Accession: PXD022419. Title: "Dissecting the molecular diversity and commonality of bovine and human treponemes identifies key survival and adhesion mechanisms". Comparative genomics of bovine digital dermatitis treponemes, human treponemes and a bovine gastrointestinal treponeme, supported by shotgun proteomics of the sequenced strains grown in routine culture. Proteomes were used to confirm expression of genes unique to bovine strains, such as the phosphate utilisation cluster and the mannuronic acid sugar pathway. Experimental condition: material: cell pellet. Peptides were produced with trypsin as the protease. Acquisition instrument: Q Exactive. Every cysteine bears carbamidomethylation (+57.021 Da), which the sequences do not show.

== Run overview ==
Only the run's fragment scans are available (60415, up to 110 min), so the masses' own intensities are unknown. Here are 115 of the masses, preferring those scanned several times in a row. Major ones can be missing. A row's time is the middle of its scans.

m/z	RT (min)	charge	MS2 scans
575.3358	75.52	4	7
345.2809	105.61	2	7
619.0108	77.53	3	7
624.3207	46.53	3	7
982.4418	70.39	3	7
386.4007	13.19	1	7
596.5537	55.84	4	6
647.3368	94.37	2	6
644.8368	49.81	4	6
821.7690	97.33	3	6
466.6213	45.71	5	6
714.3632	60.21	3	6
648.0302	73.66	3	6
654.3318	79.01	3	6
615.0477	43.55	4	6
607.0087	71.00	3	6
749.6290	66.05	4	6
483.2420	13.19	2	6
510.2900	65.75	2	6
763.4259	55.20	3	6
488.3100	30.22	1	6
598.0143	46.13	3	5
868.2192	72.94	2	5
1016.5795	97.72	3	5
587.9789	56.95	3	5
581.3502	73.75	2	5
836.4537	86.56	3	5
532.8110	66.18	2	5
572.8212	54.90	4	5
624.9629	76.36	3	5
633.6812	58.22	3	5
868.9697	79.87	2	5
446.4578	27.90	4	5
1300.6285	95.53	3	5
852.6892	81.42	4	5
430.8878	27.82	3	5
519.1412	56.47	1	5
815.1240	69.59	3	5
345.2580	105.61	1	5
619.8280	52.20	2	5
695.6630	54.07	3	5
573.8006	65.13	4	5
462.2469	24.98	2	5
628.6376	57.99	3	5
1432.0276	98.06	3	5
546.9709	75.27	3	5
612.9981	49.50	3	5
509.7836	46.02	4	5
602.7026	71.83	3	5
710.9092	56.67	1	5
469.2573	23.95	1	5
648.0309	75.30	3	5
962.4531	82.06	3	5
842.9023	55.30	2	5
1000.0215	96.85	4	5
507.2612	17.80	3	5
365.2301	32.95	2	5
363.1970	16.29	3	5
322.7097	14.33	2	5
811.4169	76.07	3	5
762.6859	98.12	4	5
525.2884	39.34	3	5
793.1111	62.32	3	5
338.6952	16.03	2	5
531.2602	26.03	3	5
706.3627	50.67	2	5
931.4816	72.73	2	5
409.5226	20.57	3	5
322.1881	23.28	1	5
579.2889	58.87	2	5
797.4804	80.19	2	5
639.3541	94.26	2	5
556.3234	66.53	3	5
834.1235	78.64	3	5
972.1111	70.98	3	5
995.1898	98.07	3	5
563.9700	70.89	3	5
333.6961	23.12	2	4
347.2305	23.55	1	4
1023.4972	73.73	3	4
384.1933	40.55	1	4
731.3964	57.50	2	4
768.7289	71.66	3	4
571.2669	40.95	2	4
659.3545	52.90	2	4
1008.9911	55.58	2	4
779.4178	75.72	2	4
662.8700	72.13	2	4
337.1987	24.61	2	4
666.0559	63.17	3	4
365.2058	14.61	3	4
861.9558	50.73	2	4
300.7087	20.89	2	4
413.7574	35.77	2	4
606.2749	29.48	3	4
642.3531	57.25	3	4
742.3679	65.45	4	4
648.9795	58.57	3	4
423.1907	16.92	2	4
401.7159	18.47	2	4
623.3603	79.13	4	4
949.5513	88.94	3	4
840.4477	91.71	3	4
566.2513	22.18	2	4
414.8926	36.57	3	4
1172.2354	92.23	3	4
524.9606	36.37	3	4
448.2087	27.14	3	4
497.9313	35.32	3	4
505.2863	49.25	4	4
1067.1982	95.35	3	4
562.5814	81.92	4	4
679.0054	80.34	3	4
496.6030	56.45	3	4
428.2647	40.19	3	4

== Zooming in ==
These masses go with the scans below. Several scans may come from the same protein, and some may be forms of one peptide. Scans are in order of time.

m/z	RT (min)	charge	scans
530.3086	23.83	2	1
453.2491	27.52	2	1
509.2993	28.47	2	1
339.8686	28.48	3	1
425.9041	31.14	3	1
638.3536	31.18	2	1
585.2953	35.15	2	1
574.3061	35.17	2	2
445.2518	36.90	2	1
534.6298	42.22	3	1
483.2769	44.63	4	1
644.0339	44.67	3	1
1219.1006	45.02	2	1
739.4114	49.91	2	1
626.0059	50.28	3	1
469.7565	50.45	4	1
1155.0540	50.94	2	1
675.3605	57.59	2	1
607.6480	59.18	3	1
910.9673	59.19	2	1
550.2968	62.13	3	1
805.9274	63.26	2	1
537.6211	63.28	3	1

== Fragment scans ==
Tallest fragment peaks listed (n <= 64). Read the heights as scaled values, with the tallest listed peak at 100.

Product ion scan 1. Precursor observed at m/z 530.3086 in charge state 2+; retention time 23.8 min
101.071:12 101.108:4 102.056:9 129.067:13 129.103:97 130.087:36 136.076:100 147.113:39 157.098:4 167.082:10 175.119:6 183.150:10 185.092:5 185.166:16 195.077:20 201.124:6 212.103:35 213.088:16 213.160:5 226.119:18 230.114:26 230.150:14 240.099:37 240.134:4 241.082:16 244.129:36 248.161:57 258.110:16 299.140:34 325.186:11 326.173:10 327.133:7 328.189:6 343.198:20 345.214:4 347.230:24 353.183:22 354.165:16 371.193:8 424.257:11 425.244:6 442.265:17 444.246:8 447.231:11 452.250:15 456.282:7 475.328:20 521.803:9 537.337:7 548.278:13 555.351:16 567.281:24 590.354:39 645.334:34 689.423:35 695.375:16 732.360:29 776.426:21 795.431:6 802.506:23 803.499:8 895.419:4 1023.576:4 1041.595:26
Best match: QELVDKVTK, 99%
Source protein: Peptide ABC transporter substrate-binding protein (FUT82_11305, A0AAE6IUE4, Treponema phagedenis)
Peak labels:
| m/z | ion |
|---|---|
| 147.113 | y1+ |
| 248.161 | y2+ |
| 347.230 | y3+ |
| 475.328 | y4+ |
| 590.354 | y5+ |
| 689.423 | y6+ |
| 345.214 | y6++ |
| 802.506 | y7+ |
| 258.110 | b2+ |
| 371.193 | b3+ |
| 129.103 | y1-H2O+ |
| 130.087 | y1-NH3+ |
| 230.150 | y2-H2O+ |
| 240.099 | b2-H2O+ |
| 241.082 | b2-NH3+ |
| 353.183 | b3-H2O+ |
| 354.165 | b3-NH3+ |
| 452.250 | b4-H2O+ |
| 567.281 | b5-H2O+ |
| 695.375 | b6-H2O+ |
| 795.431 | b7-NH3+ |
| 101.071 | a1+ |
| 230.114 | a2+ |
| 343.198 | a3+ |
| 185.166 | internal-LV-CO |
| 201.124 | internal-VT |
| 213.160 | internal-LV |
| 244.129 | internal-DK |
| 328.189 | internal-LVD |
| 442.265 | internal-VDKV |
| 444.246 | internal-DKVT |
| 456.282 | internal-LVDK |
| 101.108 | imm(K) |
| 102.056 | imm(E) |

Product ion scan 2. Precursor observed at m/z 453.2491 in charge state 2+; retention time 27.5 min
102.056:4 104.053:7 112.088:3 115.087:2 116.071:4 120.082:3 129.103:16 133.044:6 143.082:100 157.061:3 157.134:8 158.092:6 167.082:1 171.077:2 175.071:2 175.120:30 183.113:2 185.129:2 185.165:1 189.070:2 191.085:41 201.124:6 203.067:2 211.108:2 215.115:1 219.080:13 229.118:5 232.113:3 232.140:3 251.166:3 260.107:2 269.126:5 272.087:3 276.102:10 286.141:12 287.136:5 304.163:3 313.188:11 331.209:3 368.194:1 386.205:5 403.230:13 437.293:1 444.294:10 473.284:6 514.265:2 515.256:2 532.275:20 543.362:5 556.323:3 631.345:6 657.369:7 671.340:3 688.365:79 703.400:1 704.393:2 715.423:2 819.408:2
Best match: ALTM(ox)ALNR, 90%
Source protein: Peptide ABC transporter substrate-binding protein (FUT82_11305, A0AAE6IUE4, Treponema phagedenis)
Peak labels:
| m/z | ion |
|---|---|
| 175.120 | y1+ |
| 473.284 | y4+ |
| 185.129 | b2+ |
| 158.092 | y1-NH3+ |
| 556.323 | y5-CH4SO+ |
| 657.369 | y6-CH4SO+ |
| 157.134 | a2+ |
| 104.053 | imm(M) |
| 112.088 | imm(R-NH3) |
Probable second peptide in the scan: SMGVEVER, 2+, precursor 453.72. Ions: b2+ 219.080, b3+ 276.102, y2+ 304.163, y3+ 403.230, y4+ 532.275, y5+ 631.345, y6+ 688.365, y7+ 819.408

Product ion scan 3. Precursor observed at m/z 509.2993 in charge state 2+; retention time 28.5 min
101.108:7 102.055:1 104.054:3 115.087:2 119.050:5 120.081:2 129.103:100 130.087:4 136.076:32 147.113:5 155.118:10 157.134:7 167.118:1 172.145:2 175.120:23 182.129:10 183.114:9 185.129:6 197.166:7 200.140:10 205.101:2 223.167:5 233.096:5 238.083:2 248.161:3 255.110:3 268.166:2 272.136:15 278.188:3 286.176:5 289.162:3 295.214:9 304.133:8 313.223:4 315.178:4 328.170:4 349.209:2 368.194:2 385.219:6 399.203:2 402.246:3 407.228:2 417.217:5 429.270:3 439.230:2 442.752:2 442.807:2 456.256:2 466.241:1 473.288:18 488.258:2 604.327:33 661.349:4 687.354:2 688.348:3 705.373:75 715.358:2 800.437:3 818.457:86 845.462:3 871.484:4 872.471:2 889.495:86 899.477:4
Best match: KALTMALNR, 99%
Source protein: Peptide ABC transporter substrate-binding protein (FUT82_11305, A0AAE6IUE4, Treponema phagedenis)
Peak labels:
| m/z | ion |
|---|---|
| 175.120 | y1+ |
| 289.162 | y2+ |
| 402.246 | y3+ |
| 473.288 | y4+ |
| 604.327 | y5+ |
| 705.373 | y6+ |
| 818.457 | y7+ |
| 889.495 | y8+ |
| 200.140 | b2+ |
| 313.223 | b3+ |
| 272.136 | y2-NH3+ |
| 385.219 | y3-NH3+ |
| 456.256 | y4-NH3+ |
| 687.354 | y6-H2O+ |
| 688.348 | y6-NH3+ |
| 871.484 | y8-H2O+ |
| 872.471 | y8-NH3+ |
| 182.129 | b2-H2O+ |
| 183.114 | b2-NH3+ |
| 295.214 | b3-H2O+ |
| 101.108 | a1+ |
| 172.145 | a2+ |
| 157.134 | internal-AL-CO |
| 185.129 | internal-AL |
| 205.101 | internal-TM-CO |
| 233.096 | internal-TM |
| 268.166 | internal-ALT-H2O |
| 286.176 | internal-ALT |
| 304.133 | internal-TMA |
| 417.217 | internal-ALTM |
| 104.054 | imm(M) |

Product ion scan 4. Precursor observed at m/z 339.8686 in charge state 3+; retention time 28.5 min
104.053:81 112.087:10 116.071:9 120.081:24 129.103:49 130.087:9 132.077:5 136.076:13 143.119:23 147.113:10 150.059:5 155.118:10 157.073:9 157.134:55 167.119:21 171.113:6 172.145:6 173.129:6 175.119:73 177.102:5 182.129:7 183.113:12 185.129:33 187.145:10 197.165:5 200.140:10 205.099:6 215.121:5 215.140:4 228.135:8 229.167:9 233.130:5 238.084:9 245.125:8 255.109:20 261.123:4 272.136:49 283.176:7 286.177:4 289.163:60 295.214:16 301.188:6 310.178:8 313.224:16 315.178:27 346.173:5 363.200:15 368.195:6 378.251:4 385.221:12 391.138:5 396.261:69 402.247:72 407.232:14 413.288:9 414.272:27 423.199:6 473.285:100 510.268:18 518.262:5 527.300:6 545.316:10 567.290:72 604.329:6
Same neutral mass as scan 3, at another charge and at about the same time. Recurring here: that scan's b2+, b3+, y1+, y2+, y3+, y4+ and y5+.
Best match: KALTMALNR, 99%
Source protein: Peptide ABC transporter substrate-binding protein (FUT82_11305, A0AAE6IUE4, Treponema phagedenis)
Peak labels:
| m/z | ion |
|---|---|
| 175.119 | y1+ |
| 289.163 | y2+ |
| 402.247 | y3+ |
| 473.285 | y4+ |
| 604.329 | y5+ |
| 200.140 | b2+ |
| 313.224 | b3+ |
| 414.272 | b4+ |
| 545.316 | b5+ |
| 272.136 | y2-NH3+ |
| 385.221 | y3-NH3+ |
| 182.129 | b2-H2O+ |
| 183.113 | b2-NH3+ |
| 295.214 | b3-H2O+ |
| 396.261 | b4-H2O+ |
| 527.300 | b5-H2O+ |
| 172.145 | a2+ |
| 157.134 | internal-AL-CO |
| 185.129 | internal-AL |
| 187.145 | internal-LT-CO |
| 215.140 | internal-LT |
| 228.135 | internal-LN |
| 286.177 | internal-ALT |
| 104.053 | imm(M) |
| 112.087 | imm(R-NH3) |

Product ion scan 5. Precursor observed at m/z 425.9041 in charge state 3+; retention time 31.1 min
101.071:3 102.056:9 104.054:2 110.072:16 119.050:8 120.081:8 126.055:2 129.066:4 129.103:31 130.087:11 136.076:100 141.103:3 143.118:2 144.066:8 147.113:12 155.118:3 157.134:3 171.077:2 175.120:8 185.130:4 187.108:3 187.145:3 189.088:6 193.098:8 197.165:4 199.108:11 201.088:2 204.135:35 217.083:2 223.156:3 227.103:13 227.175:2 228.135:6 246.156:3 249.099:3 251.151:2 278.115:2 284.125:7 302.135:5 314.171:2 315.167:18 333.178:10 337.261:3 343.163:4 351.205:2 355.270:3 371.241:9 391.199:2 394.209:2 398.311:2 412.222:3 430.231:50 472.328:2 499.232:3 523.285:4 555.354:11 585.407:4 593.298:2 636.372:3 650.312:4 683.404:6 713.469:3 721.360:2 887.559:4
Best match: KLLAEAGYPEGK, 99%
Source protein: Peptide ABC transporter substrate-binding protein (FUT82_11305, A0AAE6IUE4, Treponema phagedenis)
Peak labels:
| m/z | ion |
|---|---|
| 147.113 | y1+ |
| 204.135 | y2+ |
| 333.178 | y3+ |
| 430.231 | y4+ |
| 593.298 | y5+ |
| 650.312 | y6+ |
| 721.360 | y7+ |
| 355.270 | b3+ |
| 555.354 | b5+ |
| 683.404 | b7+ |
| 129.103 | y1-H2O+ |
| 130.087 | y1-NH3+ |
| 187.108 | y2-NH3+ |
| 315.167 | y3-H2O+ |
| 412.222 | y4-H2O+ |
| 337.261 | b3-H2O+ |
| 101.071 | internal-AG-CO |
| 129.066 | internal-AG |
| 157.134 | internal-LA-CO |
| 185.130 | internal-LA |
| 199.108 | internal-PE-CO |
| 201.088 | internal-AE |
| 227.103 | internal-PE |
| 227.175 | internal-LL |
| 284.125 | internal-PEG |
| 314.171 | internal-LAE |
| 102.056 | imm(E) |
| 136.076 | imm(Y) |

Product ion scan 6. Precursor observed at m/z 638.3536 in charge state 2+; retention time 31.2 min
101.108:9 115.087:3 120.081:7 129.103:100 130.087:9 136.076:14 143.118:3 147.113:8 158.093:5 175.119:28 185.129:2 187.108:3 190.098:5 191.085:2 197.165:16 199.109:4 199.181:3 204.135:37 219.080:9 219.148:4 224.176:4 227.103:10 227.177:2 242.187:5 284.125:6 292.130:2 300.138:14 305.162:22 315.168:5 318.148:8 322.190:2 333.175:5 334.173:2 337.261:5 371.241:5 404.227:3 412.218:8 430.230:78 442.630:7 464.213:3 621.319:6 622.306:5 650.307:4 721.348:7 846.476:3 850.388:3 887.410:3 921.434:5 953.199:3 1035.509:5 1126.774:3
Same neutral mass as scan 5, in a different charge state and at about the same time. Shared peaks include that scan's y1+, y2+, y3+, y4+, y6+ and y7+.
Best match: KLLAEAGYPEGK, 99%
Source protein: Peptide ABC transporter substrate-binding protein (FUT82_11305, A0AAE6IUE4, Treponema phagedenis)
Peak labels:
| m/z | ion |
|---|---|
| 147.113 | y1+ |
| 204.135 | y2+ |
| 333.175 | y3+ |
| 430.230 | y4+ |
| 650.307 | y6+ |
| 721.348 | y7+ |
| 850.388 | y8+ |
| 921.434 | y9+ |
| 242.187 | b2+ |
| 846.476 | b8+ |
| 129.103 | y1-H2O+ |
| 130.087 | y1-NH3+ |
| 187.108 | y2-NH3+ |
| 315.168 | y3-H2O+ |
| 412.218 | y4-H2O+ |
| 224.176 | b2-H2O+ |
| 337.261 | b3-H2O+ |
| 101.108 | a1+ |
| 185.129 | internal-LA |
| 199.109 | internal-PE-CO |
| 199.181 | internal-LL-CO |
| 227.103 | internal-PE |
| 227.177 | internal-LL |
| 284.125 | internal-PEG |
| 292.130 | internal-AGY |
| 136.076 | imm(Y) |

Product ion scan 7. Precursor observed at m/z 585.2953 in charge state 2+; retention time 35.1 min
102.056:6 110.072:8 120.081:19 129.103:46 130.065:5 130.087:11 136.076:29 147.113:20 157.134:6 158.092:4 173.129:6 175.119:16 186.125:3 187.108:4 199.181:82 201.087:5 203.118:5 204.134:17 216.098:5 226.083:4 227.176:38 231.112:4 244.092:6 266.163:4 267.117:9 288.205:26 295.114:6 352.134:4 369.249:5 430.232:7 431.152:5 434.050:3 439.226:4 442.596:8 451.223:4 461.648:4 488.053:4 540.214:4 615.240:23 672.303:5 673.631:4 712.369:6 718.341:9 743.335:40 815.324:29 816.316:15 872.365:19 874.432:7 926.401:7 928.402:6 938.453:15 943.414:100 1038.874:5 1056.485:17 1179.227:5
Best match: LLAEAGYPEGK with a sodium ion in place of a proton (+21.982 Da) (unlocalised), 90%
Source protein: Peptide ABC transporter substrate-binding protein (FUT82_11305, A0AAE6IUE4, Treponema phagedenis)
Peak labels:
| m/z | ion |
|---|---|
| 147.113 | y1+ |
| 204.134 | y2+ |
| 672.303 | y6+ |
| 743.335 | y7+ |
| 943.414 | y9+ |
| 227.176 | b2+ |
| 129.103 | y1-H2O+ |
| 130.087 | y1-NH3+ |
| 186.125 | y2-H2O+ |
| 187.108 | y2-NH3+ |
| 199.181 | a2+ |
| 201.087 | internal-AE |
| 102.056 | imm(E) |
| 136.076 | imm(Y) |

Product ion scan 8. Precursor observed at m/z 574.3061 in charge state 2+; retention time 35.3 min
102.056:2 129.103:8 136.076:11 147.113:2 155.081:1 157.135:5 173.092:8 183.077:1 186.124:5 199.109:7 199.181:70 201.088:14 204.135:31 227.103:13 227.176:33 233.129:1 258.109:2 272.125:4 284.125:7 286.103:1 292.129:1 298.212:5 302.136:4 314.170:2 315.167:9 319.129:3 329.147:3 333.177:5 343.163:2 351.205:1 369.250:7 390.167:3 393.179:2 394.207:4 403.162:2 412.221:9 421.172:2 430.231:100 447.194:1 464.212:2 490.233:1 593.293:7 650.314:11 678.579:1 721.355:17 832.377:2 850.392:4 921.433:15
Relative to scan 7, the neutral mass is about 21.98 Da lighter. Shared peaks include scan 7's b2+, y1+ and y2+. Moved by the same mass: scan 7's y6+ to 650.314, y7+ to 721.355, y9+ to 921.433.
Best match: LLAEAGYPEGK, 99%
Source protein: Peptide ABC transporter substrate-binding protein (FUT82_11305, A0AAE6IUE4, Treponema phagedenis)
Peak labels:
| m/z | ion |
|---|---|
| 147.113 | y1+ |
| 204.135 | y2+ |
| 333.177 | y3+ |
| 430.231 | y4+ |
| 593.293 | y5+ |
| 650.314 | y6+ |
| 721.355 | y7+ |
| 850.392 | y8+ |
| 921.433 | y9+ |
| 227.176 | b2+ |
| 298.212 | b3+ |
| 129.103 | y1-H2O+ |
| 186.124 | y2-H2O+ |
| 315.167 | y3-H2O+ |
| 412.221 | y4-H2O+ |
| 832.377 | y8-H2O+ |
| 199.181 | a2+ |
| 173.092 | internal-AE-CO |
| 183.077 | internal-AE-H2O |
| 199.109 | internal-PE-CO |
| 201.088 | internal-AE |
| 227.103 | internal-PE |
| 258.109 | internal-EAG |
| 272.125 | internal-AEA |
| 284.125 | internal-PEG |
| 292.129 | internal-AGY |
| 314.170 | internal-LAE |
| 329.147 | internal-AEAG |
| 390.167 | internal-YPE |
| 421.172 | internal-EAGY |
| 102.056 | imm(E) |
| 136.076 | imm(Y) |

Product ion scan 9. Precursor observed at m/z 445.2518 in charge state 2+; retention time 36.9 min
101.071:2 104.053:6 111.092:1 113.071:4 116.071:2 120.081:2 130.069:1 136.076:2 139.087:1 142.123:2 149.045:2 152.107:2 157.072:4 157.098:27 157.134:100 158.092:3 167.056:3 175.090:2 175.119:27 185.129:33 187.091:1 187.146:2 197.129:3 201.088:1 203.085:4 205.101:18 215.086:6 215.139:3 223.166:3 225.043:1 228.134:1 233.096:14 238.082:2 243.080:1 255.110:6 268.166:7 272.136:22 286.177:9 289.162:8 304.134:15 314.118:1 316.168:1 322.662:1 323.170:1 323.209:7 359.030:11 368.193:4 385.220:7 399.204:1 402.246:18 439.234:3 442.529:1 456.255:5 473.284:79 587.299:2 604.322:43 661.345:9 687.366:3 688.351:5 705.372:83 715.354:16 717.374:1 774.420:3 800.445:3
Compared with scan 2, this peptide measures about 15.99 Da lighter. The peaks in common include that scan's b2+, y1+ and y4+.
Best match: ALTMALNR, 99%
Source protein: Peptide ABC transporter substrate-binding protein (FUT82_11305, A0AAE6IUE4, Treponema phagedenis)
Peak labels:
| m/z | ion |
|---|---|
| 175.119 | y1+ |
| 289.162 | y2+ |
| 402.246 | y3+ |
| 473.284 | y4+ |
| 604.322 | y5+ |
| 705.372 | y6+ |
| 185.129 | b2+ |
| 286.177 | b3+ |
| 158.092 | y1-NH3+ |
| 272.136 | y2-NH3+ |
| 385.220 | y3-NH3+ |
| 456.255 | y4-NH3+ |
| 587.299 | y5-NH3+ |
| 687.366 | y6-H2O+ |
| 688.351 | y6-NH3+ |
| 800.445 | y7-H2O+ |
| 268.166 | b3-H2O+ |
| 399.204 | b4-H2O+ |
| 157.134 | a2+ |
| 175.090 | internal-MA-CO |
| 187.146 | internal-LT-CO |
| 197.129 | internal-LT-H2O |
| 203.085 | internal-MA |
| 205.101 | internal-TM-CO |
| 215.086 | internal-TM-H2O |
| 215.139 | internal-LT |
| 228.134 | internal-LN |
| 233.096 | internal-TM |
| 304.134 | internal-TMA |
| 316.168 | internal-MAL |
| 104.053 | imm(M) |

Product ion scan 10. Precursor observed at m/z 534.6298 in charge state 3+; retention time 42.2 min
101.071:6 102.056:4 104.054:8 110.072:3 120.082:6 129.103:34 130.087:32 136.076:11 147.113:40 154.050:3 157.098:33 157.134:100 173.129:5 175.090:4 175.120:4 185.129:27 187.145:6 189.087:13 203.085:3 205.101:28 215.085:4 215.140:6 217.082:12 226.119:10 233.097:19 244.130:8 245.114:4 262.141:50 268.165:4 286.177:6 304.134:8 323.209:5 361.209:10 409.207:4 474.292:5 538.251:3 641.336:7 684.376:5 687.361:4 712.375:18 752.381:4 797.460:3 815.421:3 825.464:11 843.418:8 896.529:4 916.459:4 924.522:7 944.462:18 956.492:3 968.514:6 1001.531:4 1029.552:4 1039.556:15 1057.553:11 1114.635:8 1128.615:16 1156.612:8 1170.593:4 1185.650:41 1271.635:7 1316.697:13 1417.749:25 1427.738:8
Against scan 9, the neutral mass is about 712.38 Da heavier. Recurring here: that scan's b2+ and b3+. Shifted by that mass: scan 9's y2+ to 1001.531 (y8+ here), y3+ to 1114.635 (y9+ here), y4+ to 1185.650 (y10+ here), y5+ to 1316.697 (y11+ here), y6+ to 1417.749 (y12+ here).
Best match: ALTMALNRQELVDK, 99%
Source protein: Peptide ABC transporter substrate-binding protein (FUT82_11305, A0AAE6IUE4, Treponema phagedenis)
Peak labels:
| m/z | ion |
|---|---|
| 147.113 | y1+ |
| 262.141 | y2+ |
| 361.209 | y3+ |
| 474.292 | y4+ |
| 1001.531 | y8+ |
| 1114.635 | y9+ |
| 1185.650 | y10+ |
| 1316.697 | y11+ |
| 1417.749 | y12+ |
| 185.129 | b2+ |
| 286.177 | b3+ |
| 129.103 | y1-H2O+ |
| 130.087 | y1-NH3+ |
| 244.130 | y2-H2O+ |
| 245.114 | y2-NH3+ |
| 268.165 | b3-H2O+ |
| 157.134 | a2+ |
| 175.090 | internal-MA-CO |
| 187.145 | internal-LT-CO |
| 203.085 | internal-MA |
| 205.101 | internal-TM-CO |
| 215.085 | internal-TM-H2O |
| 215.140 | internal-LT |
| 233.097 | internal-TM |
| 304.134 | internal-TMA |
| 101.071 | imm(Q) |
| 102.056 | imm(E) |
| 104.054 | imm(M) |

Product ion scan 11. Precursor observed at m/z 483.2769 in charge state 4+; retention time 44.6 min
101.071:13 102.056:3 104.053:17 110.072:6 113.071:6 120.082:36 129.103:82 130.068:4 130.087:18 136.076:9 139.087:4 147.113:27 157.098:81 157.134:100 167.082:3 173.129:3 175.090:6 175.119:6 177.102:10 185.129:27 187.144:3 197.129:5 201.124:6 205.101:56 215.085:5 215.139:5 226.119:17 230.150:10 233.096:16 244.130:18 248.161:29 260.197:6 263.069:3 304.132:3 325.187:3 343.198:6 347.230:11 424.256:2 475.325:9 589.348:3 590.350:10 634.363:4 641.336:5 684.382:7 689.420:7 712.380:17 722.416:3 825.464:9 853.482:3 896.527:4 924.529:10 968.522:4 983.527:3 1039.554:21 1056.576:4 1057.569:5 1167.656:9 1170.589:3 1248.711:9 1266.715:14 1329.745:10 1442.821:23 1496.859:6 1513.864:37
Compared with scan 10, the neutral mass is about 328.21 Da heavier. Shared peaks include scan 10's b2+ and y1+. Moved by the same mass: that scan's y2+ to 590.350 (y5+ here), y3+ to 689.420 (y6+ here), y8+ to 1329.745 (y11+ here), y9+ to 1442.821 (y12+ here), y10+ to 1513.864 (y13+ here).
Best match: ALTMALNRQELVDKVTK, 99%
Source protein: Peptide ABC transporter substrate-binding protein (FUT82_11305, A0AAE6IUE4, Treponema phagedenis)
Peak labels:
| m/z | ion |
|---|---|
| 147.113 | y1+ |
| 248.161 | y2+ |
| 347.230 | y3+ |
| 475.325 | y4+ |
| 590.350 | y5+ |
| 689.420 | y6+ |
| 1329.745 | y11+ |
| 1442.821 | y12+ |
| 1513.864 | y13+ |
| 185.129 | b2+ |
| 129.103 | y1-H2O+ |
| 130.087 | y1-NH3+ |
| 230.150 | y2-H2O+ |
| 1496.859 | y13-NH3+ |
| 853.482 | b8-H2O+ |
| 157.134 | a2+ |
| 304.132 | internal-TMA |
| 343.198 | internal-VDK |
| 101.071 | imm(Q) |
| 102.056 | imm(E) |
| 104.053 | imm(M) |

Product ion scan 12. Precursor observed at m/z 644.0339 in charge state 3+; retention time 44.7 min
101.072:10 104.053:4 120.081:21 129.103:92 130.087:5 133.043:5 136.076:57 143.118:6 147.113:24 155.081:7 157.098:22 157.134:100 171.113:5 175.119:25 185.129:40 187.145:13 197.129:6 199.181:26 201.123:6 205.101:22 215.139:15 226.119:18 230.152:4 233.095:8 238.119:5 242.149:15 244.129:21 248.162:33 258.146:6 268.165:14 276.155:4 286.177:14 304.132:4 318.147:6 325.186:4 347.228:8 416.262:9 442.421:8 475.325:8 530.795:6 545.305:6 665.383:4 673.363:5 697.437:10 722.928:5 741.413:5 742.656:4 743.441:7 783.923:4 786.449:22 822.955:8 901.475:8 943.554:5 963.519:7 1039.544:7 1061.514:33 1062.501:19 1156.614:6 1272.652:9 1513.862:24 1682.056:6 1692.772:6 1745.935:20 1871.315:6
Same neutral mass as scan 11, at another charge and at about the same time. The peaks in common include that scan's b2+, y1+, y2+, y3+, y4+ and y13+.
Best match: ALTMALNRQELVDKVTK, 99%
Source protein: Peptide ABC transporter substrate-binding protein (FUT82_11305, A0AAE6IUE4, Treponema phagedenis)
Peak labels:
| m/z | ion |
|---|---|
| 147.113 | y1+ |
| 248.162 | y2+ |
| 347.228 | y3+ |
| 475.325 | y4+ |
| 665.383 | y11++ |
| 1513.862 | y13+ |
| 822.955 | y14++ |
| 1745.935 | y15+ |
| 185.129 | b2+ |
| 286.177 | b3+ |
| 129.103 | y1-H2O+ |
| 130.087 | y1-NH3+ |
| 230.152 | y2-H2O+ |
| 268.165 | b3-H2O+ |
| 783.923 | b14-NH3++ |
| 157.134 | a2+ |
| 304.132 | internal-TMA |
| 101.072 | imm(Q) |
| 104.053 | imm(M) |
Probable second peptide in the scan: IICDLQEQLR, 2+, precursor 644.34. Ions: y1+ 175.119, y3+ 416.262, y4+ 545.305, y5+ 673.363, y6+ 786.449, y7+ 901.475

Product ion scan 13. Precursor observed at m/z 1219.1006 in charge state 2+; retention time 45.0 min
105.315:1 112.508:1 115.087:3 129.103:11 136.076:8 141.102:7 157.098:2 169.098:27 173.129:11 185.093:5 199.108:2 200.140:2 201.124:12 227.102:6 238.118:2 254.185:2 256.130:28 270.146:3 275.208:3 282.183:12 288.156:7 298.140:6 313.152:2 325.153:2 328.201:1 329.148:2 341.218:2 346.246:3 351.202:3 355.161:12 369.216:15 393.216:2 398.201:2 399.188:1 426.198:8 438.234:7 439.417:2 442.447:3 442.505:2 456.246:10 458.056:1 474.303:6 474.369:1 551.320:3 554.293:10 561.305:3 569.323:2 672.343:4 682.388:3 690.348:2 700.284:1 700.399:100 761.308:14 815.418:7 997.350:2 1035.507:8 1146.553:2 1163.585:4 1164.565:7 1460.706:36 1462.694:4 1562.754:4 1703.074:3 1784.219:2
Best match: SISPALSGYTPAEGAGYDPEQAKK, 99%
Source protein: Peptide ABC transporter substrate-binding protein (FUT82_11305, A0AAE6IUE4, Treponema phagedenis)
Peak labels:
| m/z | ion |
|---|---|
| 275.208 | y2+ |
| 346.246 | y3+ |
| 474.303 | y4+ |
| 700.399 | y6+ |
| 815.418 | y7+ |
| 1035.507 | y9+ |
| 1163.585 | y11+ |
| 1460.706 | y14+ |
| 201.124 | b2+ |
| 288.156 | b3+ |
| 456.246 | b5+ |
| 569.323 | b6+ |
| 129.103 | y1-H2O+ |
| 682.388 | y6-H2O+ |
| 1146.553 | y11-NH3+ |
| 270.146 | b3-H2O+ |
| 438.234 | b5-H2O+ |
| 551.320 | b6-H2O+ |
| 173.129 | a2+ |
| 141.102 | internal-PA-CO |
| 157.098 | internal-SP-CO |
| 169.098 | internal-PA |
| 185.093 | internal-SP |
| 199.108 | internal-TP |
| 200.140 | internal-AK |
| 227.102 | internal-PE |
| 238.118 | internal-SPA-H2O |
| 256.130 | internal-SPA |
| 282.183 | internal-PAL |
| 298.140 | internal-PAE |
| 328.201 | internal-QAK |
| 329.148 | internal-EQA |
| 355.161 | internal-PEQ |
| 369.216 | internal-ISPA |
| 399.188 | internal-TPAE |
| 426.198 | internal-PEQA |
| 554.293 | internal-PEQAK |
| 136.076 | imm(Y) |

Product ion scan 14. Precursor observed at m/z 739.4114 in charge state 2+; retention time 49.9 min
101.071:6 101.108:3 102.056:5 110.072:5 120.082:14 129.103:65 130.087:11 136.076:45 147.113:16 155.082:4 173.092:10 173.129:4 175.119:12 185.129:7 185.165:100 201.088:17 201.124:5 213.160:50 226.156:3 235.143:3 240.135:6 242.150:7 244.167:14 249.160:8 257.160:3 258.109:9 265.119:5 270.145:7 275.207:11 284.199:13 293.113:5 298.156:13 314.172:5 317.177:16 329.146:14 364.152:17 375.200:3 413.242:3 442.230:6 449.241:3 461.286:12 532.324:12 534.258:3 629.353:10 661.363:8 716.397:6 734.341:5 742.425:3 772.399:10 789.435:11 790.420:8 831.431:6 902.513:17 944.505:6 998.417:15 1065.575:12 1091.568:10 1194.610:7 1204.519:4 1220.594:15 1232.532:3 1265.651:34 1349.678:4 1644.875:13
Best match: VIAEYIQEAWKK, 99%
Source protein: Peptide ABC transporter substrate-binding protein (FUT82_11305, A0AAE6IUE4, Treponema phagedenis)
Peak labels:
| m/z | ion |
|---|---|
| 147.113 | y1+ |
| 275.207 | y2+ |
| 461.286 | y3+ |
| 532.324 | y4+ |
| 661.363 | y5+ |
| 789.435 | y6+ |
| 902.513 | y7+ |
| 1065.575 | y8+ |
| 1194.610 | y9+ |
| 1265.651 | y10+ |
| 213.160 | b2+ |
| 284.199 | b3+ |
| 413.242 | b4+ |
| 129.103 | y1-H2O+ |
| 130.087 | y1-NH3+ |
| 772.399 | y6-NH3+ |
| 185.165 | a2+ |
| 173.092 | internal-AE-CO |
| 185.129 | internal-IA |
| 201.088 | internal-AE |
| 242.150 | internal-IQ |
| 258.109 | internal-QE |
| 265.119 | internal-EY-CO |
| 293.113 | internal-EY |
| 314.172 | internal-IAE |
| 329.146 | internal-QEA |
| 364.152 | internal-AEY |
| 442.230 | internal-IQEA |
| 534.258 | internal-EYIQ |
| 101.071 | imm(Q) |
| 101.108 | imm(K) |
| 102.056 | imm(E) |
| 136.076 | imm(Y) |

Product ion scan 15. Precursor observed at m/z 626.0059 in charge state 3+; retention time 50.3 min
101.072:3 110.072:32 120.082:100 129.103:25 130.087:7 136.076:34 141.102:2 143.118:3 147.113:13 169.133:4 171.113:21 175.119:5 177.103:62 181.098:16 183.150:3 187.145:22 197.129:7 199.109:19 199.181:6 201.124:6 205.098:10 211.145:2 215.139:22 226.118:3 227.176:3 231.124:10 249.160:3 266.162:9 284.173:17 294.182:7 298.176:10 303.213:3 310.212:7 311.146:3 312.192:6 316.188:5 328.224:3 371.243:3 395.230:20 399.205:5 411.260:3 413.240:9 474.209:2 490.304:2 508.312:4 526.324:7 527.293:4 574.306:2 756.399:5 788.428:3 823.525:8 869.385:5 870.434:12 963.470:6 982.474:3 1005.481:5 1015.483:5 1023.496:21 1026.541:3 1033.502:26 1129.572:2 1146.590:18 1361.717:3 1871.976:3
Best match: GFPTLTIIYNTQDKHK, 99%
Source protein: Peptide ABC transporter substrate-binding protein (FUT82_11305, A0AAE6IUE4, Treponema phagedenis)
Peak labels:
| m/z | ion |
|---|---|
| 147.113 | y1+ |
| 284.173 | y2+ |
| 527.293 | y4+ |
| 756.399 | y6+ |
| 870.434 | y7+ |
| 1033.502 | y8+ |
| 1146.590 | y9+ |
| 205.098 | b2+ |
| 129.103 | y1-H2O+ |
| 130.087 | y1-NH3+ |
| 266.162 | y2-H2O+ |
| 1015.483 | y8-H2O+ |
| 1129.572 | y9-NH3+ |
| 177.103 | a2+ |
| 171.113 | internal-PT-CO |
| 181.098 | internal-PT-H2O |
| 187.145 | internal-TL-CO |
| 197.129 | internal-TL-H2O |
| 199.109 | internal-PT |
| 199.181 | internal-II-CO |
| 215.139 | internal-TL |
| 227.176 | internal-II |
| 294.182 | internal-PTL-H2O |
| 298.176 | internal-TLT-H2O |
| 310.212 | internal-LTI-H2O |
| 312.192 | internal-PTL |
| 316.188 | internal-TLT |
| 328.224 | internal-LTI |
| 413.240 | internal-PTLT |
| 526.324 | internal-PTLTI |
| 101.072 | imm(Q) |
| 110.072 | imm(H) |
| 120.082 | imm(F) |
| 136.076 | imm(Y) |

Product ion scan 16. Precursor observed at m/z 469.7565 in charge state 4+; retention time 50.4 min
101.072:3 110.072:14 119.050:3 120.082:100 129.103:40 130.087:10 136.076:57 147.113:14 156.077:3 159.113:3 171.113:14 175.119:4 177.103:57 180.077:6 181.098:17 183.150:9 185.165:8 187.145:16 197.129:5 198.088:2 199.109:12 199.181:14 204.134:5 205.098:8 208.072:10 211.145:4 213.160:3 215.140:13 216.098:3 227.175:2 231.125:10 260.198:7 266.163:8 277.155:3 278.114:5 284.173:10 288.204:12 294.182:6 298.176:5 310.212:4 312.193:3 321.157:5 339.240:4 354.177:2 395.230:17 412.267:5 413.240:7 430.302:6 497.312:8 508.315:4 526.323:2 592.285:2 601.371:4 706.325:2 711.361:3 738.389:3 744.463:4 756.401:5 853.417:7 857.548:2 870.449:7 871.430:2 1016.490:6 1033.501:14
The same neutral mass as scan 15, at another charge and at about the same time. Shared peaks include scan 15's b2+, y1+, y2+, y6+, y7+ and y8+.
Best match: GFPTLTIIYNTQDKHK, 90%
Source protein: Peptide ABC transporter substrate-binding protein (FUT82_11305, A0AAE6IUE4, Treponema phagedenis)
Peak labels:
| m/z | ion |
|---|---|
| 147.113 | y1+ |
| 284.173 | y2+ |
| 412.267 | y3+ |
| 756.401 | y6+ |
| 870.449 | y7+ |
| 1033.501 | y8+ |
| 205.098 | b2+ |
| 129.103 | y1-H2O+ |
| 130.087 | y1-NH3+ |
| 266.163 | y2-H2O+ |
| 738.389 | y6-H2O+ |
| 853.417 | y7-NH3+ |
| 1016.490 | y8-NH3+ |
| 177.103 | a2+ |
| 171.113 | internal-PT-CO |
| 181.098 | internal-PT-H2O |
| 187.145 | internal-TL-CO |
| 197.129 | internal-TL-H2O |
| 198.088 | internal-NT-H2O |
| 199.109 | internal-PT |
| 199.181 | internal-II-CO |
| 215.140 | internal-TL |
| 216.098 | internal-NT |
| 227.175 | internal-II |
| 277.155 | internal-IY |
| 278.114 | internal-YN |
| 294.182 | internal-PTL-H2O |
| 312.193 | internal-PTL |
| 413.240 | internal-PTLT |
| 526.323 | internal-PTLTI |
| 101.072 | imm(Q) |
| 110.072 | imm(H) |
| 120.082 | imm(F) |
| 136.076 | imm(Y) |

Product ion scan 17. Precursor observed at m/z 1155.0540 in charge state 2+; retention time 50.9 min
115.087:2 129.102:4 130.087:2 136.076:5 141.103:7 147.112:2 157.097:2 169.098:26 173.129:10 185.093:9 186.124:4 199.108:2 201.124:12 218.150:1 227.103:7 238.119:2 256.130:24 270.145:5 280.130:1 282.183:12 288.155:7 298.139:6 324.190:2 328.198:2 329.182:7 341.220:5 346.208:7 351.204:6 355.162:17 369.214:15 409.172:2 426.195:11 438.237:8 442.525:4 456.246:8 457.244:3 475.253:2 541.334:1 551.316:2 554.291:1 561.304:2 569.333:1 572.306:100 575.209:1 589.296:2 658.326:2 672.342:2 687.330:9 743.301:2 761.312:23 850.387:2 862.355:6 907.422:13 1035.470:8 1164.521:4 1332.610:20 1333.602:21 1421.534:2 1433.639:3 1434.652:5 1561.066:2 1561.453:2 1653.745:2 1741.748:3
Relative to scan 13, this peptide measures about 128.09 Da lighter. Recurring here: scan 13's b2+, b3+, b5+ and b6+. Moved by the same mass: scan 13's y2+ to 147.112 (y1+ here), y3+ to 218.150 (y2+ here), y4+ to 346.208 (y3+ here), y6+ to 572.306 (y5+ here), y7+ to 687.330 (y6+ here).
Best match: SISPALSGYTPAEGAGYDPEQAK, 99%
Source protein: Peptide ABC transporter substrate-binding protein (FUT82_11305, A0AAE6IUE4, Treponema phagedenis)
Peak labels:
| m/z | ion |
|---|---|
| 147.112 | y1+ |
| 218.150 | y2+ |
| 346.208 | y3+ |
| 475.253 | y4+ |
| 572.306 | y5+ |
| 687.330 | y6+ |
| 850.387 | y7+ |
| 907.422 | y8+ |
| 1035.470 | y10+ |
| 1164.521 | y11+ |
| 1332.610 | y13+ |
| 1433.639 | y14+ |
| 1653.745 | y16+ |
| 201.124 | b2+ |
| 288.155 | b3+ |
| 456.246 | b5+ |
| 569.333 | b6+ |
| 129.102 | y1-H2O+ |
| 130.087 | y1-NH3+ |
| 328.198 | y3-H2O+ |
| 329.182 | y3-NH3+ |
| 457.244 | y4-H2O+ |
| 554.291 | y5-H2O+ |
| 270.145 | b3-H2O+ |
| 438.237 | b5-H2O+ |
| 551.316 | b6-H2O+ |
| 173.129 | a2+ |
| 541.334 | a6+ |
| 141.103 | internal-PA-CO |
| 157.097 | internal-SP-CO |
| 169.098 | internal-PA |
| 185.093 | internal-SP |
| 199.108 | internal-TP |
| 227.103 | internal-PE |
| 238.119 | internal-SPA-H2O |
| 256.130 | internal-SPA |
| 280.130 | internal-PAE-H2O |
| 282.183 | internal-PAL |
| 298.139 | internal-PAE |
| 355.162 | internal-PEQ |
| 369.214 | internal-ISPA |
| 409.172 | internal-SGYT |
| 589.296 | internal-PALSGY |
| 136.076 | imm(Y) |
| 1333.602 | y13+ isotope |
| 1434.652 | y14+ isotope |

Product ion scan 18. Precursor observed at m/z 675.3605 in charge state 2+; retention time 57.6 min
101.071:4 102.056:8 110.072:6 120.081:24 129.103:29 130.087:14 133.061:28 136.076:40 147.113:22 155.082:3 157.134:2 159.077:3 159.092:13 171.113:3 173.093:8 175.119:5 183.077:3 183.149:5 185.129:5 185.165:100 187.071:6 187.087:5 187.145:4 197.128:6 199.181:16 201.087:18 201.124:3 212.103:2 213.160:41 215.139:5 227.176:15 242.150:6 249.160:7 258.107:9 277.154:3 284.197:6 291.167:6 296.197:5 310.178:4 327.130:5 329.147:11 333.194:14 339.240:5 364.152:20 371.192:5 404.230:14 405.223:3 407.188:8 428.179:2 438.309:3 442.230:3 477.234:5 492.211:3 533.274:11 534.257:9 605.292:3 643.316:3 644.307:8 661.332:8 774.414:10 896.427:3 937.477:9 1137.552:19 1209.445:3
Relative to scan 14, this peptide measures about 128.10 Da lighter. The peaks in common include scan 14's b2+, b3+ and y1+. Shifted by that mass: that scan's y4+ to 404.230 (y3+ here), y5+ to 533.274 (y4+ here), y6+ to 661.332 (y5+ here), y7+ to 774.414 (y6+ here), y8+ to 937.477 (y7+ here).
Best match: VIAEYIQEAWK, 99%
Source protein: Peptide ABC transporter substrate-binding protein (FUT82_11305, A0AAE6IUE4, Treponema phagedenis)
Peak labels:
| m/z | ion |
|---|---|
| 147.113 | y1+ |
| 333.194 | y2+ |
| 404.230 | y3+ |
| 533.274 | y4+ |
| 661.332 | y5+ |
| 774.414 | y6+ |
| 937.477 | y7+ |
| 1137.552 | y9+ |
| 213.160 | b2+ |
| 284.197 | b3+ |
| 129.103 | y1-H2O+ |
| 130.087 | y1-NH3+ |
| 643.316 | y5-H2O+ |
| 644.307 | y5-NH3+ |
| 185.165 | a2+ |
| 157.134 | internal-IA-CO |
| 173.093 | internal-AE-CO |
| 183.077 | internal-AE-H2O |
| 185.129 | internal-IA |
| 201.087 | internal-AE |
| 242.150 | internal-IQ |
| 249.160 | internal-YI-CO |
| 258.107 | internal-QE |
| 277.154 | internal-YI |
| 329.147 | internal-QEA |
| 364.152 | internal-AEY |
| 371.192 | internal-IQE |
| 442.230 | internal-IQEA |
| 477.234 | internal-IAEY |
| 534.257 | internal-EYIQ |
| 101.071 | imm(Q) |
| 102.056 | imm(E) |
| 136.076 | imm(Y) |
| 159.092 | imm(W) |

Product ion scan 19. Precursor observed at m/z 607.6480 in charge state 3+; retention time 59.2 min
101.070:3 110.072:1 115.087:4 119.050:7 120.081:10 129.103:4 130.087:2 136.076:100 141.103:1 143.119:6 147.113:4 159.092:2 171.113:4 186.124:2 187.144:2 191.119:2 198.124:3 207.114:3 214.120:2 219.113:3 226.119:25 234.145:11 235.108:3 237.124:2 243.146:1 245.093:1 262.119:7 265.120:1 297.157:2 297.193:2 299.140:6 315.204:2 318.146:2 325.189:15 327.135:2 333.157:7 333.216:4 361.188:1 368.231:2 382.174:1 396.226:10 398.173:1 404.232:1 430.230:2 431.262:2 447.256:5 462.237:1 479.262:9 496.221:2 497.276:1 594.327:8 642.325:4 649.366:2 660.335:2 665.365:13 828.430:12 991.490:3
Best match: VAPQVATYYYAFNVSK, 99%
Source protein: Peptide ABC transporter substrate-binding protein (FUT82_11305, A0AAE6IUE4, Treponema phagedenis)
Peak labels:
| m/z | ion |
|---|---|
| 147.113 | y1+ |
| 234.145 | y2+ |
| 333.216 | y3+ |
| 447.256 | y4+ |
| 594.327 | y5+ |
| 665.365 | y6+ |
| 828.430 | y7+ |
| 991.490 | y8+ |
| 171.113 | b2+ |
| 396.226 | b4+ |
| 129.103 | y1-H2O+ |
| 130.087 | y1-NH3+ |
| 315.204 | y3-H2O+ |
| 430.230 | y4-NH3+ |
| 649.366 | b7-H2O+ |
| 143.119 | a2+ |
| 368.231 | a4+ |
| 186.124 | internal-NV-CO |
| 191.119 | internal-AF-CO |
| 198.124 | internal-PQ-CO |
| 207.114 | internal-YA-CO |
| 214.120 | internal-NV |
| 219.113 | internal-AF |
| 226.119 | internal-PQ |
| 235.108 | internal-YA |
| 237.124 | internal-TY-CO |
| 262.119 | internal-FN |
| 265.120 | internal-TY |
| 297.157 | internal-APQ |
| 299.140 | internal-YY-CO |
| 325.189 | internal-PQV |
| 327.135 | internal-YY |
| 333.157 | internal-AFN |
| 361.188 | internal-FNV |
| 382.174 | internal-YAF |
| 398.173 | internal-YYA |
| 496.221 | internal-YAFN |
| 497.276 | internal-PQVAT |
| 660.335 | internal-PQVATY |
| 101.070 | imm(Q) |
| 120.081 | imm(F) |
| 136.076 | imm(Y) |

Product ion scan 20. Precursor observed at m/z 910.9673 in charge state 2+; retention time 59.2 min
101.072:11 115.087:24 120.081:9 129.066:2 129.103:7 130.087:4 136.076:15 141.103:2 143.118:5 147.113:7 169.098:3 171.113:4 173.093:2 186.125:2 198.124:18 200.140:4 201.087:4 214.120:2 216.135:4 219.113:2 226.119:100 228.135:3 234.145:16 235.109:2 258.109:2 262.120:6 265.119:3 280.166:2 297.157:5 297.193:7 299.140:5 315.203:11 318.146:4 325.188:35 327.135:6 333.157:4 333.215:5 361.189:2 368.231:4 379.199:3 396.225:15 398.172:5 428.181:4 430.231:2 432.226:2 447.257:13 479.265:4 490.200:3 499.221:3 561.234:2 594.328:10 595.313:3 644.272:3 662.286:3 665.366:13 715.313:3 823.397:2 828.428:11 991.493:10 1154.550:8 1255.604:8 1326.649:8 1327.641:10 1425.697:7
The same neutral mass as scan 19, in a different charge state and at about the same time. Shared peaks include scan 19's y1+, y2+, y3+, y4+, y5+, y6+, y7+ and y8+.
Best match: VAPQVATYYYAFNVSK, 99%
Source protein: Peptide ABC transporter substrate-binding protein (FUT82_11305, A0AAE6IUE4, Treponema phagedenis)
Peak labels:
| m/z | ion |
|---|---|
| 147.113 | y1+ |
| 234.145 | y2+ |
| 333.215 | y3+ |
| 447.257 | y4+ |
| 594.328 | y5+ |
| 665.366 | y6+ |
| 828.428 | y7+ |
| 991.493 | y8+ |
| 1154.550 | y9+ |
| 1255.604 | y10+ |
| 1326.649 | y11+ |
| 1425.697 | y12+ |
| 171.113 | b2+ |
| 396.225 | b4+ |
| 129.103 | y1-H2O+ |
| 130.087 | y1-NH3+ |
| 216.135 | y2-H2O+ |
| 315.203 | y3-H2O+ |
| 430.231 | y4-NH3+ |
| 379.199 | b4-NH3+ |
| 143.118 | a2+ |
| 368.231 | a4+ |
| 297.157 | internal-APQ |
| 325.188 | internal-PQV |
| 333.157 | internal-AFN |
| 361.189 | internal-FNV |
| 398.172 | internal-YYA |
| 428.181 | internal-TYY |
| 432.226 | internal-AFNV |
| 490.200 | internal-YYY |
| 499.221 | internal-ATYY |
| 561.234 | internal-YYYA |
| 101.072 | imm(Q) |
| 120.081 | imm(F) |
| 136.076 | imm(Y) |

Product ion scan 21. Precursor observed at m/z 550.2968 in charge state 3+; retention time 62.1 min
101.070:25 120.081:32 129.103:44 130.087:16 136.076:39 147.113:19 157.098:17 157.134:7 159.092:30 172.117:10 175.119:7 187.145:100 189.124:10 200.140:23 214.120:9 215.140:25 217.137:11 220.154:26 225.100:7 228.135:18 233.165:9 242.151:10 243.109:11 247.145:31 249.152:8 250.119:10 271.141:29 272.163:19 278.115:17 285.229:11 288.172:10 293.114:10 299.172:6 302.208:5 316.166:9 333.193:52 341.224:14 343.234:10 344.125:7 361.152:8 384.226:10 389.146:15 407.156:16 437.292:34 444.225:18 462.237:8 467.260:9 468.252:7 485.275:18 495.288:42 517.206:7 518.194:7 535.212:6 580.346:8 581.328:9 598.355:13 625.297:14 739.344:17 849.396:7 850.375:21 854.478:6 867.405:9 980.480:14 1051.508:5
Best match: TLGVNIAIQNYEWK, 99%
Source protein: Peptide ABC transporter substrate-binding protein (FUT82_11305, A0AAE6IUE4, Treponema phagedenis)
Peak labels:
| m/z | ion |
|---|---|
| 147.113 | y1+ |
| 333.193 | y2+ |
| 462.237 | y3+ |
| 625.297 | y4+ |
| 739.344 | y5+ |
| 867.405 | y6+ |
| 980.480 | y7+ |
| 1051.508 | y8+ |
| 215.140 | b2+ |
| 272.163 | b3+ |
| 485.275 | b5+ |
| 598.355 | b6+ |
| 129.103 | y1-H2O+ |
| 130.087 | y1-NH3+ |
| 316.166 | y2-NH3+ |
| 444.225 | y3-H2O+ |
| 849.396 | y6-H2O+ |
| 850.375 | y6-NH3+ |
| 467.260 | b5-H2O+ |
| 468.252 | b5-NH3+ |
| 580.346 | b6-H2O+ |
| 581.328 | b6-NH3+ |
| 187.145 | a2+ |
| 157.098 | internal-GV |
| 200.140 | internal-NI-CO |
| 214.120 | internal-VN |
| 228.135 | internal-NI |
| 242.151 | internal-IQ |
| 243.109 | internal-QN |
| 250.119 | internal-NY-CO |
| 271.141 | internal-GVN |
| 278.115 | internal-NY |
| 293.114 | internal-YE |
| 299.172 | internal-NIA |
| 384.226 | internal-LGVN |
| 389.146 | internal-NYE-H2O |
| 407.156 | internal-NYE |
| 101.070 | imm(Q) |
| 136.076 | imm(Y) |
| 159.092 | imm(W) |

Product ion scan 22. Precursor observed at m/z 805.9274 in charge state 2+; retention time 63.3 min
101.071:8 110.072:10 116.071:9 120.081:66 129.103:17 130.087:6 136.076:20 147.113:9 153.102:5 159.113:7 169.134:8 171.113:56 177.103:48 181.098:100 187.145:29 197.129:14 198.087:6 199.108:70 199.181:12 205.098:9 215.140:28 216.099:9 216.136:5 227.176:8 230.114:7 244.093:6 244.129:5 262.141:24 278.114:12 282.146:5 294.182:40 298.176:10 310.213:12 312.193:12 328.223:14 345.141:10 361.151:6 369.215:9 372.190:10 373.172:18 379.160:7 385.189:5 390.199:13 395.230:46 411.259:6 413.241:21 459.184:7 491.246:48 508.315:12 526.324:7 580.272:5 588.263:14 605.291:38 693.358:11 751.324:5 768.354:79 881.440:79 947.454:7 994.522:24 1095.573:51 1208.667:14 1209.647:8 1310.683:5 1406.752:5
Compared with scan 15, this peptide measures about 265.16 Da lighter. The peaks in common include scan 15's b2+ and y1+. Moved by the same mass: that scan's y4+ to 262.141 (y2+ here), y6+ to 491.246 (y4+ here), y7+ to 605.291 (y5+ here), y8+ to 768.354 (y6+ here), y9+ to 881.440 (y7+ here).
Best match: GFPTLTIIYNTQDK, 99%
Source protein: Peptide ABC transporter substrate-binding protein (FUT82_11305, A0AAE6IUE4, Treponema phagedenis)
Peak labels:
| m/z | ion |
|---|---|
| 147.113 | y1+ |
| 262.141 | y2+ |
| 390.199 | y3+ |
| 491.246 | y4+ |
| 605.291 | y5+ |
| 768.354 | y6+ |
| 881.440 | y7+ |
| 994.522 | y8+ |
| 1095.573 | y9+ |
| 1406.752 | y12+ |
| 205.098 | b2+ |
| 129.103 | y1-H2O+ |
| 130.087 | y1-NH3+ |
| 244.129 | y2-H2O+ |
| 372.190 | y3-H2O+ |
| 373.172 | y3-NH3+ |
| 588.263 | y5-NH3+ |
| 751.324 | y6-NH3+ |
| 385.189 | b4-H2O+ |
| 177.103 | a2+ |
| 171.113 | internal-PT-CO |
| 181.098 | internal-PT-H2O |
| 187.145 | internal-TL-CO |
| 197.129 | internal-TL-H2O |
| 198.087 | internal-NT-H2O |
| 199.108 | internal-PT |
| 199.181 | internal-II-CO |
| 215.140 | internal-TL |
| 216.099 | internal-NT |
| 227.176 | internal-II |
| 230.114 | internal-TQ |
| 244.093 | internal-QD |
| 278.114 | internal-YN |
| 294.182 | internal-PTL-H2O |
| 310.213 | internal-LTI-H2O |
| 312.193 | internal-PTL |
| 328.223 | internal-LTI |
| 345.141 | internal-TQD |
| 361.151 | internal-YNT-H2O |
| 379.160 | internal-YNT |
| 413.241 | internal-PTLT |
| 459.184 | internal-NTQD |
| 526.324 | internal-PTLTI |
| 101.071 | imm(Q) |
| 120.081 | imm(F) |
| 136.076 | imm(Y) |

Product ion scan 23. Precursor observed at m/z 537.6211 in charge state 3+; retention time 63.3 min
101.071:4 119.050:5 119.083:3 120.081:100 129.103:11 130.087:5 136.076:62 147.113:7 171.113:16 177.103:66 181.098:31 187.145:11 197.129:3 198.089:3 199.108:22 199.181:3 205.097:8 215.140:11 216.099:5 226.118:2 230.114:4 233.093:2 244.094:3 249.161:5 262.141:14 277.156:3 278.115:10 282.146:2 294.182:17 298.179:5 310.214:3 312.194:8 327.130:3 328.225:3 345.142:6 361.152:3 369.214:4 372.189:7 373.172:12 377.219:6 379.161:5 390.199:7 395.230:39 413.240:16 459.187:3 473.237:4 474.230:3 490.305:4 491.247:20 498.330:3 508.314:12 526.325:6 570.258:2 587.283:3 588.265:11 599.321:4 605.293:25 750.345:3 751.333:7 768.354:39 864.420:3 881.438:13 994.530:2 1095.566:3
Same neutral mass as scan 22, at another charge and at about the same time. Recurring here: that scan's y2+, y3+, y4+, y5+, y6+, y7+, y8+ and y9+.
Best match: GFPTLTIIYNTQDK, 99%
Source protein: Peptide ABC transporter substrate-binding protein (FUT82_11305, A0AAE6IUE4, Treponema phagedenis)
Peak labels:
| m/z | ion |
|---|---|
| 147.113 | y1+ |
| 262.141 | y2+ |
| 390.199 | y3+ |
| 491.247 | y4+ |
| 605.293 | y5+ |
| 768.354 | y6+ |
| 881.438 | y7+ |
| 994.530 | y8+ |
| 1095.566 | y9+ |
| 205.097 | b2+ |
| 129.103 | y1-H2O+ |
| 130.087 | y1-NH3+ |
| 372.189 | y3-H2O+ |
| 373.172 | y3-NH3+ |
| 473.237 | y4-H2O+ |
| 587.283 | y5-H2O+ |
| 588.265 | y5-NH3+ |
| 750.345 | y6-H2O+ |
| 751.333 | y6-NH3+ |
| 599.321 | b6-H2O+ |
| 177.103 | a2+ |
| 171.113 | internal-PT-CO |
| 181.098 | internal-PT-H2O |
| 187.145 | internal-TL-CO |
| 197.129 | internal-TL-H2O |
| 198.089 | internal-NT-H2O |
| 199.108 | internal-PT |
| 215.140 | internal-TL |
| 216.099 | internal-NT |
| 230.114 | internal-TQ |
| 244.094 | internal-QD |
| 249.161 | internal-IY-CO |
| 277.156 | internal-IY |
| 278.115 | internal-YN |
| 294.182 | internal-PTL-H2O |
| 310.214 | internal-LTI-H2O |
| 312.194 | internal-PTL |
| 327.130 | internal-TQD-H2O |
| 328.225 | internal-LTI |
| 345.142 | internal-TQD |
| 361.152 | internal-YNT-H2O |
| 379.161 | internal-YNT |
| 413.240 | internal-PTLT |
| 459.187 | internal-NTQD |
| 526.325 | internal-PTLTI |
| 101.071 | imm(Q) |
| 120.081 | imm(F) |
| 136.076 | imm(Y) |

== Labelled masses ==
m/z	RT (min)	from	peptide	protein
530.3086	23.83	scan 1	QELVDKVTK	Peptide ABC transporter substrate-binding protein (A0AAE6IUE4)
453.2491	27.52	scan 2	ALTM(ox)ALNR	Peptide ABC transporter substrate-binding protein (A0AAE6IUE4)
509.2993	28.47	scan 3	KALTMALNR	Peptide ABC transporter substrate-binding protein (A0AAE6IUE4)
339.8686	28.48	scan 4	KALTMALNR	Peptide ABC transporter substrate-binding protein (A0AAE6IUE4)
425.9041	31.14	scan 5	KLLAEAGYPEGK	Peptide ABC transporter substrate-binding protein (A0AAE6IUE4)
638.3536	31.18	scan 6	KLLAEAGYPEGK	Peptide ABC transporter substrate-binding protein (A0AAE6IUE4)
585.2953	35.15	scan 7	LLAEAGYPEGK and a sodium ion in place of a proton (+21.982 Da), position not fixed by the fragments	Peptide ABC transporter substrate-binding protein (A0AAE6IUE4)
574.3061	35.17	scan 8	LLAEAGYPEGK	Peptide ABC transporter substrate-binding protein (A0AAE6IUE4)
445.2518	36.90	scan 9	ALTMALNR	Peptide ABC transporter substrate-binding protein (A0AAE6IUE4)
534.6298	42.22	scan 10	ALTMALNRQELVDK	Peptide ABC transporter substrate-binding protein (A0AAE6IUE4)
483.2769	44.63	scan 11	ALTMALNRQELVDKVTK	Peptide ABC transporter substrate-binding protein (A0AAE6IUE4)
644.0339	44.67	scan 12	ALTMALNRQELVDKVTK	Peptide ABC transporter substrate-binding protein (A0AAE6IUE4)
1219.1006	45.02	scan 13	SISPALSGYTPAEGAGYDPEQAKK	Peptide ABC transporter substrate-binding protein (A0AAE6IUE4)
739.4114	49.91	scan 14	VIAEYIQEAWKK	Peptide ABC transporter substrate-binding protein (A0AAE6IUE4)
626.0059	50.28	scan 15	GFPTLTIIYNTQDKHK	Peptide ABC transporter substrate-binding protein (A0AAE6IUE4)
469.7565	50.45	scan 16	GFPTLTIIYNTQDKHK	Peptide ABC transporter substrate-binding protein (A0AAE6IUE4)
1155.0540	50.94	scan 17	SISPALSGYTPAEGAGYDPEQAK	Peptide ABC transporter substrate-binding protein (A0AAE6IUE4)
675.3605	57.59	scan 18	VIAEYIQEAWK	Peptide ABC transporter substrate-binding protein (A0AAE6IUE4)
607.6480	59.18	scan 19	VAPQVATYYYAFNVSK	Peptide ABC transporter substrate-binding protein (A0AAE6IUE4)
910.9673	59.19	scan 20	VAPQVATYYYAFNVSK	Peptide ABC transporter substrate-binding protein (A0AAE6IUE4)
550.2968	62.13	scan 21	TLGVNIAIQNYEWK	Peptide ABC transporter substrate-binding protein (A0AAE6IUE4)
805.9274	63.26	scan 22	GFPTLTIIYNTQDK	Peptide ABC transporter substrate-binding protein (A0AAE6IUE4)
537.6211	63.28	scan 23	GFPTLTIIYNTQDK	Peptide ABC transporter substrate-binding protein (A0AAE6IUE4)

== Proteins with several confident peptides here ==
- Scans 1, 2, 3, 4, 5, 6, 7, 8, 9, 10, 11, 12, 13, 14, 15, 16, 17, 18, 19, 20, 21, 22 and 23: 15 peptides of Peptide ABC transporter substrate-binding protein (FUT82_11305, A0AAE6IUE4, Treponema phagedenis). These scans cover residues 285-300, 310-327 and 335-411 of its 529 residues.